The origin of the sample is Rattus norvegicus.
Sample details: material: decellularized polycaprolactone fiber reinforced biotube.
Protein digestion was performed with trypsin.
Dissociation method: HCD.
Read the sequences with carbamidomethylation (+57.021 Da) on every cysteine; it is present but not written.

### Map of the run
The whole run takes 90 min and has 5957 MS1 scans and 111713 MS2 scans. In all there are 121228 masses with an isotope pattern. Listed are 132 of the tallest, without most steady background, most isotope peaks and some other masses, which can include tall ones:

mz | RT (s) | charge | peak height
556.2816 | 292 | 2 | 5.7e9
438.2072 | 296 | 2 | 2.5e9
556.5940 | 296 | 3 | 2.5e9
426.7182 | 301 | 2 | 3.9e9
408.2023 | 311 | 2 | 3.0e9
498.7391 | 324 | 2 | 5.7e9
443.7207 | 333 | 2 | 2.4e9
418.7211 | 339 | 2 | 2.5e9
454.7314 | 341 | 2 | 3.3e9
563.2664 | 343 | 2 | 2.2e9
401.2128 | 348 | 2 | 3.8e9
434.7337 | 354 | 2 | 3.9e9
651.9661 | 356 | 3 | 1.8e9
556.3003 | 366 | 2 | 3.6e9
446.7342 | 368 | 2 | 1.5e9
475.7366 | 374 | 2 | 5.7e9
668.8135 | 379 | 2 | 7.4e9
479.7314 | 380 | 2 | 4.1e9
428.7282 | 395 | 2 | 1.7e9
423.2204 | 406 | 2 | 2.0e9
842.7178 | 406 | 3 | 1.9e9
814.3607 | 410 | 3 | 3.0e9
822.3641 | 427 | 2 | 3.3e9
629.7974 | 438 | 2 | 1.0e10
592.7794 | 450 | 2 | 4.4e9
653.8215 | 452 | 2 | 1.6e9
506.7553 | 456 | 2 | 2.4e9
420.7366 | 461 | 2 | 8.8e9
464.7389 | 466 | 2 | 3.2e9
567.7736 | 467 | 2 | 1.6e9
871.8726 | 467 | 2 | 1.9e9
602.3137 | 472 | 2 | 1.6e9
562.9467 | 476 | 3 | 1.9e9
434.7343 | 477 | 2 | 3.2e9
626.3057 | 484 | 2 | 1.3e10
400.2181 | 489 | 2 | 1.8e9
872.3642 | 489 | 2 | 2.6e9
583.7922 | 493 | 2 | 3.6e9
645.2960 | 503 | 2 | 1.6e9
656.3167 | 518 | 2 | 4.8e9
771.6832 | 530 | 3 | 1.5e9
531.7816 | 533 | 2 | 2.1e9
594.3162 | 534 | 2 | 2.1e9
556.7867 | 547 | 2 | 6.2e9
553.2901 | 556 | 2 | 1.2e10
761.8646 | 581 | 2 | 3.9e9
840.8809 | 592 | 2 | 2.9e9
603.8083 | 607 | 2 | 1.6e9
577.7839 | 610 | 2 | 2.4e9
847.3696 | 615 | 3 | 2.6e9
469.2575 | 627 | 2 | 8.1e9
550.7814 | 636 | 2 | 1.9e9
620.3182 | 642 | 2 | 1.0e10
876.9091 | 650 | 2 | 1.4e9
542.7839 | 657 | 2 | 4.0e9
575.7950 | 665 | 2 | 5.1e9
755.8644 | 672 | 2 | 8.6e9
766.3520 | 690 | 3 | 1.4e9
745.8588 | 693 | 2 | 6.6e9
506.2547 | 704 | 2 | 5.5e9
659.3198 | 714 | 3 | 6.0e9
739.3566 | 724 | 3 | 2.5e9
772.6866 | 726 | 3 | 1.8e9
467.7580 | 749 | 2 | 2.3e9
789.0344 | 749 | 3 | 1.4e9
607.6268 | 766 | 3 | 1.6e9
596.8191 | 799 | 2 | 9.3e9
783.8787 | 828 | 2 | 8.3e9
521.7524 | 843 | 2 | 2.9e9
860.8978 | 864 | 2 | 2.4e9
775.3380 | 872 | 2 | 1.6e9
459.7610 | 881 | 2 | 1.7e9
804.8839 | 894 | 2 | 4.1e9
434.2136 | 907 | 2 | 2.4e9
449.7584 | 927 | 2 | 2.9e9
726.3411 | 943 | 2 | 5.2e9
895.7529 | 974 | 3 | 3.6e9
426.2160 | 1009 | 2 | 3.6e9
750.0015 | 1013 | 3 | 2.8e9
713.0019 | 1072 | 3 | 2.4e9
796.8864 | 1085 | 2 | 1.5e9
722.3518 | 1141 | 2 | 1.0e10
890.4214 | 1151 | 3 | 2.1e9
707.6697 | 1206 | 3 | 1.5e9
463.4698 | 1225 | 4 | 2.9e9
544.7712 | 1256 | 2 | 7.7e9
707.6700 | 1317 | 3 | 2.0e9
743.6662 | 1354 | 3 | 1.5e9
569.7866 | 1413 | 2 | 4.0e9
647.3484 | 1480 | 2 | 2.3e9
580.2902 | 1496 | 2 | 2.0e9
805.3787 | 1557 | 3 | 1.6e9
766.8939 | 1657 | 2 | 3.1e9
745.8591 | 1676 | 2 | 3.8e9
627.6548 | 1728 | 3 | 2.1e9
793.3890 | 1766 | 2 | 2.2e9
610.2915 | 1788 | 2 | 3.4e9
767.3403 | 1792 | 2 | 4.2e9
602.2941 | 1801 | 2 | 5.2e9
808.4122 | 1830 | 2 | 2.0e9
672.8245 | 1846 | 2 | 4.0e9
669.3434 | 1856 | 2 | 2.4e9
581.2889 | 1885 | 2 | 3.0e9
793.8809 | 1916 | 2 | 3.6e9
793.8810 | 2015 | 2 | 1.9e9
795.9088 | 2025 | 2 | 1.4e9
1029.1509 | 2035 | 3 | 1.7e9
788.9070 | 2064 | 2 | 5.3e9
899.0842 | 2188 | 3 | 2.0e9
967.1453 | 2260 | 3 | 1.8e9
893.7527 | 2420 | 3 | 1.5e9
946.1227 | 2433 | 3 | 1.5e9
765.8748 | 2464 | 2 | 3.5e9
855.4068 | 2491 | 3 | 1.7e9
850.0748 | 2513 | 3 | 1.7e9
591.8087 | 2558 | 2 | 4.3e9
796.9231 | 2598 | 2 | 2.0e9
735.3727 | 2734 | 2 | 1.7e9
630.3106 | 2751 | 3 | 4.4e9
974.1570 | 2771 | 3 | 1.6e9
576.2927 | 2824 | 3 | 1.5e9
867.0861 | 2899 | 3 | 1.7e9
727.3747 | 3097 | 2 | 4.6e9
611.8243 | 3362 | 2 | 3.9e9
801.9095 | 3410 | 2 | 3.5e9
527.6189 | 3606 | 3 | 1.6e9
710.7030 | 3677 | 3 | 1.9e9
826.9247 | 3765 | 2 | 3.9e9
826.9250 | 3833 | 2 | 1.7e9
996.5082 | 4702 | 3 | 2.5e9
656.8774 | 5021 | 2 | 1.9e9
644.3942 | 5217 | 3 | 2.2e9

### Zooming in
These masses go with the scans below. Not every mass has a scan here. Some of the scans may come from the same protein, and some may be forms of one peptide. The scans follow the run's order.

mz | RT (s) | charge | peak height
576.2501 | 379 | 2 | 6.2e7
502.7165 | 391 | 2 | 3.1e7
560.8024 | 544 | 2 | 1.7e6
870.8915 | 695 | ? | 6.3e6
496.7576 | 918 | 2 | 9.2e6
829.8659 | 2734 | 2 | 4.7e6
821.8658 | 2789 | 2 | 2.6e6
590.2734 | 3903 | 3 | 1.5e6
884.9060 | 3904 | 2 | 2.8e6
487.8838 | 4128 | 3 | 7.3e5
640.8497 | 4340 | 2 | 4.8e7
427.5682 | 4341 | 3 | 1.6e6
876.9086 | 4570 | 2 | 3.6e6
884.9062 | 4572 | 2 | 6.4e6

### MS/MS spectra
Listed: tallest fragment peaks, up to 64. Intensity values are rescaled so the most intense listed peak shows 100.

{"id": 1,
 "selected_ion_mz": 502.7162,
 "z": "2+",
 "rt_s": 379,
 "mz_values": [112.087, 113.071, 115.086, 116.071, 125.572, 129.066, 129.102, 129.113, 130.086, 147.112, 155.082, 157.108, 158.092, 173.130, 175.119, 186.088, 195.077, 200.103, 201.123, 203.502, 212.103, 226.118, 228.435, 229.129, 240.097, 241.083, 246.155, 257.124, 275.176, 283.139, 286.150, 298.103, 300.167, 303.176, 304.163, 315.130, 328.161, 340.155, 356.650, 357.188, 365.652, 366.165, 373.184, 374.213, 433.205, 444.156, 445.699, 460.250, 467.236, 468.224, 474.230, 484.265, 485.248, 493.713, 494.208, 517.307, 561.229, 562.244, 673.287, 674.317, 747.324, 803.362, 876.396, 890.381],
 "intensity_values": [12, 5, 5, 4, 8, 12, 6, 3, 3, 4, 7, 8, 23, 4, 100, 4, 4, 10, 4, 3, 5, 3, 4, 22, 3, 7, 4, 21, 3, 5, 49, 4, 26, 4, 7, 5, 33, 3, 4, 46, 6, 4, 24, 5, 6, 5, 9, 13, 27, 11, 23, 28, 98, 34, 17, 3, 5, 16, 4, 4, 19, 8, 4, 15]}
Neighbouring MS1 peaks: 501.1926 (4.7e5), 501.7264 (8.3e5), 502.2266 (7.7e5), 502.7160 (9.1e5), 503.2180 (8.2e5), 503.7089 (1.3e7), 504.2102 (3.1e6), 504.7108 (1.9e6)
Annotated peaks:
ion	m/z
y1 +R	175.12
y2 +E	304.16
y3 +E	433.21
y4 +E	562.24
y6 +GQ	747.32
b3 +QEG	315.13
y1-H2O	157.11
y1-NH3	158.09
y2-H2O	286.15
y5-NH3	673.29
y6-NH3²⁺	365.65
b2-H2O	240.10
b2-NH3	241.08
b3-NH3	298.10
prec-H2O²⁺	493.71
prec-NH3²⁺	494.21
imm R-NH3	112.09
imm R	129.11
Sequence: QEGQEEER
How sure: 0.99
From: Coagulation factor XIII A chain (F13a1, O08619)

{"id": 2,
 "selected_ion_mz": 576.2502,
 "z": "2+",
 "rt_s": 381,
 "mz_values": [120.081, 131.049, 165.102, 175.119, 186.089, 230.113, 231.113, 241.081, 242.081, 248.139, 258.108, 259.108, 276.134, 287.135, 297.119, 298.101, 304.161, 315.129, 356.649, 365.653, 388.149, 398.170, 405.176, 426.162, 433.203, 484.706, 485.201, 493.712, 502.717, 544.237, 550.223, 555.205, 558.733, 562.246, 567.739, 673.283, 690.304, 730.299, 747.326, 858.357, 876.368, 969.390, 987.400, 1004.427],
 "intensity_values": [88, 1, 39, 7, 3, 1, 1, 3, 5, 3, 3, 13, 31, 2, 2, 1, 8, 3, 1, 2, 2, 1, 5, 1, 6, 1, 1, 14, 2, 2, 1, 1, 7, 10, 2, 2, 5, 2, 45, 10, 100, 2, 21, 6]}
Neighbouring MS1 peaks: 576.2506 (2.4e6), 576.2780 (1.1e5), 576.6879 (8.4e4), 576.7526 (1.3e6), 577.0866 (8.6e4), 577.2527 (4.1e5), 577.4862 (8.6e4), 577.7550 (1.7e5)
Relative to scan 1, the neutral mass is about 147.07 Da heavier. Shared peaks include that scan's y1, y2, y3, y4 and y6.
Annotated peaks:
ion	m/z
y1 +R	175.12
y2 +E	304.16
y3 +E	433.20
y4 +E	562.25
y5 +Q	690.30
y6 +G	747.33
y7 +E	876.37
y8 +Q	1004.43
y8²⁺	502.72
b2 +FQ	276.13
b3 +E	405.18
y2-NH3	287.14
y4-H2O	544.24
y5-NH3	673.28
y6-NH3	730.30
y6-NH3²⁺	365.65
y7-H2O	858.36
y8-NH3	987.40
y8-H2O²⁺	493.71
b2-NH3	259.11
b3-NH3	388.15
a2	248.14
prec-NH3²⁺	567.74
GQ internal	186.09
QE-CO internal	230.11
QE internal	258.11
QEG-H2O internal	297.12
QEG internal	315.13
imm F	120.08
Sequence: FQEGQEEER
How sure: 0.99
From: Coagulation factor XIII A chain (F13a1, O08619)

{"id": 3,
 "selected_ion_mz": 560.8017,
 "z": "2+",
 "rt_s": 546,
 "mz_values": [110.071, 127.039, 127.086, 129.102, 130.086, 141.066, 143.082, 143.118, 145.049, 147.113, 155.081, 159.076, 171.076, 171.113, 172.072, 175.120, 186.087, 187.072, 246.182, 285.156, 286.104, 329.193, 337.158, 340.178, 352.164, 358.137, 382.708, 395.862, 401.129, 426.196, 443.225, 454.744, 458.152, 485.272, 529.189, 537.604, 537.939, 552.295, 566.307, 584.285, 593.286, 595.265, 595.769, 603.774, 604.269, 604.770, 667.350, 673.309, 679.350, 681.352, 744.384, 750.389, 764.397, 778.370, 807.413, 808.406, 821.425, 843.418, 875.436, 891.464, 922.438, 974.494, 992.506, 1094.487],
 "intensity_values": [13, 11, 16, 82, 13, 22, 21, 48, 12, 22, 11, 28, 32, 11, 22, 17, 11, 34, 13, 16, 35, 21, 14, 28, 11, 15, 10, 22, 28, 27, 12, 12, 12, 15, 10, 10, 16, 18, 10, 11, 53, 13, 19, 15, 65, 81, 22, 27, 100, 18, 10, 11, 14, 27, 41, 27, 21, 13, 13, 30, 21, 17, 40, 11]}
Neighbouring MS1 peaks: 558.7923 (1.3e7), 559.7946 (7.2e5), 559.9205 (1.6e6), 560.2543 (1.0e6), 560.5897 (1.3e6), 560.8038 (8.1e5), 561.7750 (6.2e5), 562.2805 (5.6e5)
Annotated peaks:
ion	m/z
y1 +K	147.11
y2 +V	246.18
y7	778.37
y8 +L	891.46
y9 +T	992.51
b7	744.38
b8 +M	875.44
b9 +V	974.49
y1-H2O	129.10
y1-NH3	130.09
prec-NH3²⁺	552.30
Sequence: KTLNTEGMVK
How sure: 0.90
From: Coagulation factor XIII A chain (F13a1, O08619)

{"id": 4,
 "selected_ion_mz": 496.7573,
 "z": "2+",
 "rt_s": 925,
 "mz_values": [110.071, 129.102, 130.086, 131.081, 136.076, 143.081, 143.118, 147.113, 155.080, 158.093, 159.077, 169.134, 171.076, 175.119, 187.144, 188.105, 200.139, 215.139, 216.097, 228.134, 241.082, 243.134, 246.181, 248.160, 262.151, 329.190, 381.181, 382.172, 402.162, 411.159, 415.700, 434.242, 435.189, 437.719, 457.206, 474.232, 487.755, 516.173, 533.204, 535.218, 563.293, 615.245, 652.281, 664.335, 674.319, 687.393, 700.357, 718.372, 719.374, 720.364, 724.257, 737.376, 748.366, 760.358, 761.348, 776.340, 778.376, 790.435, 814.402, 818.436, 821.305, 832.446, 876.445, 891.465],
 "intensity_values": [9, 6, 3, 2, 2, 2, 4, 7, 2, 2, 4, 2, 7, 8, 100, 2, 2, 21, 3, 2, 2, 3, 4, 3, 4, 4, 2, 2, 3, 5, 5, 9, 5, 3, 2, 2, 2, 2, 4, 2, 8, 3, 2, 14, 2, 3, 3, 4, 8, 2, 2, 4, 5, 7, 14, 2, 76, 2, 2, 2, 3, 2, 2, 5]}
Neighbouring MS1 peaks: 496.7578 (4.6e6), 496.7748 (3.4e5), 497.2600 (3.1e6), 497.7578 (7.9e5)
Relative to scan 3, the neutral mass is about 128.09 Da lighter. Recurring here: that scan's y1, y2, y7 and y8.
Annotated peaks:
ion	m/z
y1 +K	147.11
y2 +V	246.18
y4 +GM	434.24
y6 +TE	664.34
y7 +N	778.38
y8 +L	891.47
b2 +TL	215.14
y1-H2O	129.10
y1-NH3	130.09
y7-NH3	761.35
y7-NH3²⁺	381.18
y8-NH3²⁺	437.72
a2	187.14
prec-H2O²⁺	487.76
NT-CO internal	188.11
LN-CO internal	200.14
NT internal	216.10
LN internal	228.13
NTEG internal	402.16
Sequence: TLNTEGMVK
How sure: 0.99
From: Coagulation factor XIII A chain (F13a1, O08619)

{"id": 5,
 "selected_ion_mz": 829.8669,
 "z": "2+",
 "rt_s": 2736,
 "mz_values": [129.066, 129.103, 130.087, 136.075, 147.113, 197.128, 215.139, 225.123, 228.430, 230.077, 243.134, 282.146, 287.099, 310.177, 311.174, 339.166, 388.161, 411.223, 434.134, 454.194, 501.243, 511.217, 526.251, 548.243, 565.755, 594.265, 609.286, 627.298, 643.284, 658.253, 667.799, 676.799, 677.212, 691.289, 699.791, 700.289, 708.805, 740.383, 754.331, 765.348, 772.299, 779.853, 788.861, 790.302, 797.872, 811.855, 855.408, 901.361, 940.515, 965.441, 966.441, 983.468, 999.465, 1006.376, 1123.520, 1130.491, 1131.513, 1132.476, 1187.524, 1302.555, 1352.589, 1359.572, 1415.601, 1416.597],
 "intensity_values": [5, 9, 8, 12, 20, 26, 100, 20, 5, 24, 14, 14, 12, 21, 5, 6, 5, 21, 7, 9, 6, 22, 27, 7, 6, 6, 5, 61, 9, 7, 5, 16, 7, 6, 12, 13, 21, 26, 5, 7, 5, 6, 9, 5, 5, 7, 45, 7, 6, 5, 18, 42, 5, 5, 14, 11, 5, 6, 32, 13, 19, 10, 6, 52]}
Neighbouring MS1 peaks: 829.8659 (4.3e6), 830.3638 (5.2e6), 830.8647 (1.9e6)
Annotated peaks:
ion	m/z
y1 +K	147.11
y2 +Y	310.18
y3 +T	411.22
y4 +D	526.25
y5 +T	627.30
y6 +I	740.38
y7 +D	855.41
y8 +Q	983.47
y9²⁺ +M(ox)	565.76
y10 +G	1187.52
y10²⁺	594.27
y11 +D	1302.56
y12 +G	1359.57
y13 +G	1416.60
y13²⁺	708.81
y14²⁺ +I	765.35
b2 +EI	243.13
y1-H2O	129.10
y1-NH3	130.09
y5-H2O	609.29
y8-NH3	966.44
y10-CH4SO	1123.52
y13-CH4SO	1352.59
y13-CH4SO²⁺	676.80
y13-H2O²⁺	699.79
y13-NH3²⁺	700.29
b2-H2O	225.12
b3-H2O	282.15
b4-H2O	339.17
b5-H2O	454.19
b6-H2O	511.22
b7-H2O	658.25
a2	215.14
GGD internal	230.08
GGDG internal	287.10
imm Y	136.08
Sequence: EIGGDGM(ox)QDITDTYK
How sure: 0.99
From: Coagulation factor XIII A chain (F13a1, O08619)

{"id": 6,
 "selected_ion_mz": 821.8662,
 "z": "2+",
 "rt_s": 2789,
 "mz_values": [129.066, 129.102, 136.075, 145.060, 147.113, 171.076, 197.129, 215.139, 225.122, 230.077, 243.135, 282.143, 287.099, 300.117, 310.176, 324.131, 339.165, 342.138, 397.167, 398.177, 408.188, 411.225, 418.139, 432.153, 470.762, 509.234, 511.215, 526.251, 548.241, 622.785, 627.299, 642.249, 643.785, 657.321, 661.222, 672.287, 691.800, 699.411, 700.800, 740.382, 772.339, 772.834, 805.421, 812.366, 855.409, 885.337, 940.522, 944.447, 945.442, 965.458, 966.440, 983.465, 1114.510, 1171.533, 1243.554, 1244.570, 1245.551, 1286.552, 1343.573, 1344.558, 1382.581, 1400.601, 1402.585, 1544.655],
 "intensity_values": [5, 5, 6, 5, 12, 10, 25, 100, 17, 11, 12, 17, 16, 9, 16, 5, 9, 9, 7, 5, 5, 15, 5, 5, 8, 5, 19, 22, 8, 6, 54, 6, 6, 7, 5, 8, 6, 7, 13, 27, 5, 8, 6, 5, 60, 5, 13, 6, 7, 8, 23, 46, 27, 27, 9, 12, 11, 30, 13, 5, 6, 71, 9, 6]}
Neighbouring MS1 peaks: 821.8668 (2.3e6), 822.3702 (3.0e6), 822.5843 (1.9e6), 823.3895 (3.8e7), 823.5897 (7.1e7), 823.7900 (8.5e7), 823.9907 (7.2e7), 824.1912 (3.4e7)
Compared with scan 5, the neutral mass is about 16.00 Da lighter. The peaks in common include scan 5's y1, y2, y3, y4, y5, y6, y7 and y8. Moved by the same mass, divided by the ion's charge: scan 5's y10 to 1171.53, y11 to 1286.55, y12 to 1343.57, y13 to 1400.60, y13²⁺ to 700.80.
Annotated peaks:
ion	m/z
y1 +K	147.11
y2 +Y	310.18
y3 +T	411.23
y4 +D	526.25
y5 +T	627.30
y6 +I	740.38
y7 +D	855.41
y8 +Q	983.47
y9 +M	1114.51
y10 +G	1171.53
y11 +D	1286.55
y11²⁺	643.79
y12 +G	1343.57
y12²⁺	672.29
y13 +G	1400.60
y13²⁺	700.80
b2 +EI	243.14
y1-H2O	129.10
y8-H2O	965.46
y8-NH3	966.44
y13-H2O	1382.58
y13-H2O²⁺	691.80
b2-H2O	225.12
b3-H2O	282.14
b4-H2O	339.17
b6-H2O	511.22
b7-H2O	642.25
b9-H2O	885.34
a2	215.14
GGD internal	230.08
GGDG internal	287.10
DGMQ internal	432.15
imm Y	136.08
Sequence: EIGGDGMQDITDTYK
How sure: 0.99
From: Coagulation factor XIII A chain (F13a1, O08619)

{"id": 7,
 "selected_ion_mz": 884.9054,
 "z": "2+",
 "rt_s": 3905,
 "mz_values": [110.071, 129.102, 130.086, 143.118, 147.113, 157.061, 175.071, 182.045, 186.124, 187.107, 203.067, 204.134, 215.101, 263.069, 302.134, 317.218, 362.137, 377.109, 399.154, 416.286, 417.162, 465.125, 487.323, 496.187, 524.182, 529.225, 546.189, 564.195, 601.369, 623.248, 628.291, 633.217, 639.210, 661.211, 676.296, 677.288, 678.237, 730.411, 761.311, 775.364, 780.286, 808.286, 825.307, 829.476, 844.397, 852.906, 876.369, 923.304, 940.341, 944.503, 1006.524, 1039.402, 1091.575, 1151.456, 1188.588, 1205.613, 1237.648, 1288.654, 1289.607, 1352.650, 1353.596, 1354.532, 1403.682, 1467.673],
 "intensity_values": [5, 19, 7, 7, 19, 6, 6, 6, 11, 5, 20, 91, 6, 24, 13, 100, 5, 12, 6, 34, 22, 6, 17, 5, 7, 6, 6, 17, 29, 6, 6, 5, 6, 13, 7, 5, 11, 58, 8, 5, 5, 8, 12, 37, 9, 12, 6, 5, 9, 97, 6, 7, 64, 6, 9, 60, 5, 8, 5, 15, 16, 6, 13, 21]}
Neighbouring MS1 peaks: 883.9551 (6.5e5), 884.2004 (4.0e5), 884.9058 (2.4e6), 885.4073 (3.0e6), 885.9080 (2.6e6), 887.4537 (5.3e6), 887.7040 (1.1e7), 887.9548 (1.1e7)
Annotated peaks:
ion	m/z
y1 +K	147.11
y2 +G	204.13
y3 +L	317.22
y4 +V	416.29
y5 +A	487.32
y6 +N	601.37
y7 +E	730.41
y8 +V	829.48
y9 +D	944.50
y10 +F	1091.58
y11 +N	1205.61
y12 +M(ox)	1352.65
y13 +D	1467.67
b2 +SD	203.07
b3 +V	302.13
b4 +D	417.16
b5 +M(ox)	564.20
b6 +N	678.24
b7 +F	825.31
b8 +D	940.34
b9 +V	1039.40
y1-H2O	129.10
y1-NH3	130.09
y2-H2O	186.12
y2-NH3	187.11
y11-NH3	1188.59
y12-CH4SO	1288.65
y13-CH4SO	1403.68
y14-NH3²⁺	775.36
b4-H2O	399.15
b5-H2O	546.19
b6-NH3	661.21
b7-CH4SO	761.31
b7-NH3	808.29
b8-NH3	923.30
a2	175.07
prec-CH4SO²⁺	852.91
DV internal	215.10
DM(ox) internal	263.07
VDM(ox) internal	362.14
DM(ox)N internal	377.11
DM(ox)NF internal	524.18
Sequence: SDVDM(ox)NFDVENAVLGK
How sure: 0.99
From: Coagulation factor XIII A chain (F13a1, O08619)

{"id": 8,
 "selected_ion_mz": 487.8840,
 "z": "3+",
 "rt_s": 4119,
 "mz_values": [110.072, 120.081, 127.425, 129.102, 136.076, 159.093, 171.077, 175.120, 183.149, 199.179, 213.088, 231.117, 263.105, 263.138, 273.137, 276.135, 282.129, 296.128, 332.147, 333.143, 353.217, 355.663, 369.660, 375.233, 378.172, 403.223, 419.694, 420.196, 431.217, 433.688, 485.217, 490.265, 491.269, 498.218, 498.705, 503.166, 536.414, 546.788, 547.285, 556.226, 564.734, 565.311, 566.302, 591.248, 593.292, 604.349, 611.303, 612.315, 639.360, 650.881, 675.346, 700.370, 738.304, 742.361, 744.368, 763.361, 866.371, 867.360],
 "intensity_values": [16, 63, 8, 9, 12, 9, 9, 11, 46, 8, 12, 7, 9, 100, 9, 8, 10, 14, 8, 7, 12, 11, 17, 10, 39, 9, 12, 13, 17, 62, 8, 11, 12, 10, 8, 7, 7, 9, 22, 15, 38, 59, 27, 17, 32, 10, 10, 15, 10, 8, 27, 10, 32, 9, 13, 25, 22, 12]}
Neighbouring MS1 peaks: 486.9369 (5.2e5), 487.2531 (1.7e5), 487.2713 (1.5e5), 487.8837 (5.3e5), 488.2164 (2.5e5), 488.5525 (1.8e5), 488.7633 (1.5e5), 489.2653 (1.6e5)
Annotated peaks:
ion	m/z
y2 +PF	263.14
b3 +HGH	332.15
b4 +V	431.22
b5 +C	591.25
b5²⁺	296.13
b6 +F	738.30
b6²⁺	369.66
b7 +Q	866.37
b7²⁺	433.69
b9²⁺ +FD	564.73
b8-H2O²⁺	498.22
b8-NH3²⁺	498.71
b9-NH3²⁺	556.23
FD internal	263.11
FQ internal	276.14
imm H	110.07
imm F	120.08
Sequence: HGHVCFQFDAPF
How sure: 0.99
From: Coagulation factor XIII A chain (F13a1, O08619)

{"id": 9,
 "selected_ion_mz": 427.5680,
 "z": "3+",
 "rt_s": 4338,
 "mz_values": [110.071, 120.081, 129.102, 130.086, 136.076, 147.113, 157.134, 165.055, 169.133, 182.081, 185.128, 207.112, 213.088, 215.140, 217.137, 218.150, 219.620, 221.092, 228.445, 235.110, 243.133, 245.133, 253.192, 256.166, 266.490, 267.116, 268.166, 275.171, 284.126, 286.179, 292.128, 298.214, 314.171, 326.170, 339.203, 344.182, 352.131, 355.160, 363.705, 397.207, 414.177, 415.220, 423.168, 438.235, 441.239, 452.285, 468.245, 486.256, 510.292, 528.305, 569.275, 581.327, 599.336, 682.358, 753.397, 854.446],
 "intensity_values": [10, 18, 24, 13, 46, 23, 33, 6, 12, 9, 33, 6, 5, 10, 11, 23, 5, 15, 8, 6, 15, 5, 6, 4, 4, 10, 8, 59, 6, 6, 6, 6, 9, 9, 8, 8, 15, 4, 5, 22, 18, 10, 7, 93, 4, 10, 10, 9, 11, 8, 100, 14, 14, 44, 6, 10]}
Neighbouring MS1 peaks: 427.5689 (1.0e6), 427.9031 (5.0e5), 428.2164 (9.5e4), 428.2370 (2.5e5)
Annotated peaks:
ion	m/z
y1 +K	147.11
y2 +A	218.15
y3 +G	275.17
y4 +Y	438.24
y4²⁺	219.62
y5 +M	569.28
y6 +L	682.36
y7 +A	753.40
y8 +T	854.45
b2 +LA	185.13
b3 +L	298.21
b5 +ET	528.31
b6 +A	599.34
y1-H2O	129.10
y1-NH3	130.09
b5-H2O	510.29
b6-H2O	581.33
a2	157.13
LE-CO internal	215.14
LM-CO internal	217.14
YG internal	221.09
LE internal	243.13
LM internal	245.13
YGA internal	292.13
ALE internal	314.17
LET-H2O internal	326.17
LET internal	344.18
MYG internal	352.13
ALET internal	415.22
MYGA internal	423.17
imm Y	136.08
Sequence: LALETALMYGAK
How sure: 0.99
From: Coagulation factor XIII A chain (F13a1, O08619)

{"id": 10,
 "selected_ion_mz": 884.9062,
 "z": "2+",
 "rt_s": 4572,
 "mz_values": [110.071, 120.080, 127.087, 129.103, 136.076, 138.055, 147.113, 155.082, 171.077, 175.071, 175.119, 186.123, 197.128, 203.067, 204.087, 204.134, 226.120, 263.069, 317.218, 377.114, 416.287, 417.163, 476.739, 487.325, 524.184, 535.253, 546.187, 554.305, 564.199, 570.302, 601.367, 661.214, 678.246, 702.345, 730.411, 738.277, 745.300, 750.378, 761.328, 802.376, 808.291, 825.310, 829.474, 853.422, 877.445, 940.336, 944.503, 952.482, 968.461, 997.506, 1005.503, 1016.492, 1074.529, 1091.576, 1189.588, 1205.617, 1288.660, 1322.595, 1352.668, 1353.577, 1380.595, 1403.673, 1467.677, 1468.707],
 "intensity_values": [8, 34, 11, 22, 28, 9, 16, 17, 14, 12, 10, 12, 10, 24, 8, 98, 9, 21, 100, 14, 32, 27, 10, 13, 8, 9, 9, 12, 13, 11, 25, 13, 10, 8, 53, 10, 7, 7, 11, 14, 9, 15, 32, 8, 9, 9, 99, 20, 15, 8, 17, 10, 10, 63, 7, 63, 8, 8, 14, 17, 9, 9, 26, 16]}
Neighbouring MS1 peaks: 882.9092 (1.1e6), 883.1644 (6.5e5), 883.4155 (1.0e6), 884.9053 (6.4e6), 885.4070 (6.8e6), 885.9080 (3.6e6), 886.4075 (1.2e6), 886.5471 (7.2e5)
The same precursor as scan 7, but 11 min later. Shared peaks include that scan's y5, y6, y7, y8, y9, y10, y11 and y13.
Annotated peaks:
ion	m/z
y1 +K	147.11
y2 +G	204.13
y3 +L	317.22
y4 +V	416.29
y5 +A	487.33
y6 +N	601.37
y7 +E	730.41
y8 +V	829.47
y9 +D	944.50
y10 +F	1091.58
y11 +N	1205.62
y13 +DM(ox)	1467.68
b2 +SD	203.07
b4 +VD	417.16
b5 +M(ox)	564.20
b6 +N	678.25
b7 +F	825.31
b8 +D	940.34
y1-H2O	129.10
y2-H2O	186.12
y12-CH4SO	1288.66
b5-H2O	546.19
b6-NH3	661.21
b7-NH3	808.29
a2	175.07
DM(ox) internal	263.07
DM(ox)N internal	377.11
DM(ox)NF internal	524.18
imm F	120.08
Sequence: SDVDM(ox)NFDVENAVLGK
How sure: 0.99
From: Coagulation factor XIII A chain (F13a1, O08619)

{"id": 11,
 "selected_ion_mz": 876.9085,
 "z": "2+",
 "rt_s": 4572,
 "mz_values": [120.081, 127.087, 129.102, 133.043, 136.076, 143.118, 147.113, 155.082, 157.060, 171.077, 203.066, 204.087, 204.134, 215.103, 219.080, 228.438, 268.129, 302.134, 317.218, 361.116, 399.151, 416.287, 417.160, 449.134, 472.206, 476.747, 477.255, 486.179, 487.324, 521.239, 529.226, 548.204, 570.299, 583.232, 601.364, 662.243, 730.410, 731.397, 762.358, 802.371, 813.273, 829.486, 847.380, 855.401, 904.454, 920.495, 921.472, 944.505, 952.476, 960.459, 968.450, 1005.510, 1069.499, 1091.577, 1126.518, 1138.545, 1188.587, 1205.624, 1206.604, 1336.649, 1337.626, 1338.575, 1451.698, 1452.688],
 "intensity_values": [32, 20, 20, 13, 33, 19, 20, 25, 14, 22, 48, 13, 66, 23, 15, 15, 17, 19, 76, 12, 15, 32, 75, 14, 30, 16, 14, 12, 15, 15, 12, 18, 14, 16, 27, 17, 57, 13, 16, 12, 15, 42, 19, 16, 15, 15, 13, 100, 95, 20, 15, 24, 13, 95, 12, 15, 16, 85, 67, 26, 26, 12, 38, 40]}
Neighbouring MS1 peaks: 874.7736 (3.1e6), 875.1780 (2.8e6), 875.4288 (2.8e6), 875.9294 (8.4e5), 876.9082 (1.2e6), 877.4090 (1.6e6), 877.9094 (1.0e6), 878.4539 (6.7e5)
Compared with scan 7, the neutral mass is about 15.99 Da lighter. The peaks in common include that scan's y4, y5, y6, y7, y8, y9, y10 and y11. Shifted by that mass: scan 7's b5 to 548.20, b6 to 662.24, y12 to 1336.65, y13 to 1451.70.
Annotated peaks:
ion	m/z
y1 +K	147.11
y2 +G	204.13
y3 +L	317.22
y4 +V	416.29
y5 +A	487.32
y6 +N	601.36
y7 +E	730.41
y8 +V	829.49
y9 +D	944.51
y10 +F	1091.58
y11 +N	1205.62
y12 +M	1336.65
y13 +D	1451.70
b2 +SD	203.07
b3 +V	302.13
b4 +D	417.16
b5 +M	548.20
b6 +N	662.24
y1-H2O	129.10
y11-NH3	1188.59
b4-H2O	399.15
DV internal	215.10
DMN internal	361.12
imm F	120.08
Sequence: SDVDMNFDVENAVLGK
How sure: 0.99
From: Coagulation factor XIII A chain (F13a1, O08619)

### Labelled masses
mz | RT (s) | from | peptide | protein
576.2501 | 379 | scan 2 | FQEGQEEER | F13a1
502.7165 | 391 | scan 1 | QEGQEEER | F13a1
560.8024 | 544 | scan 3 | KTLNTEGMVK | F13a1
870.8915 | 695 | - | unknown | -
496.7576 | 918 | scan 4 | TLNTEGMVK | F13a1
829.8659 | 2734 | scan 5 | EIGGDGM(ox)QDITDTYK | F13a1
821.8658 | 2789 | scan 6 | EIGGDGMQDITDTYK | F13a1
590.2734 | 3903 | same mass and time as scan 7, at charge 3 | SDVDM(ox)NFDVENAVLGK | F13a1
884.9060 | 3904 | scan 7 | SDVDM(ox)NFDVENAVLGK | F13a1
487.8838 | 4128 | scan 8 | HGHVCFQFDAPF | F13a1
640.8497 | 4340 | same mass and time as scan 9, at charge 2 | LALETALMYGAK | F13a1
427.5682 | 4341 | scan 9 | LALETALMYGAK | F13a1
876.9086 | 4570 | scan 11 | SDVDMNFDVENAVLGK | F13a1
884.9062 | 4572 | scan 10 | SDVDM(ox)NFDVENAVLGK | F13a1

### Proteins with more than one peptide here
- Scans 1, 2, 3, 4, 5, 6, 7, 8, 9, 10 and 11: 8 peptides of Coagulation factor XIII A chain (F13a1, O08619). These scans cover residues 420-431, 469-514 and 517-532 of its 732 residues.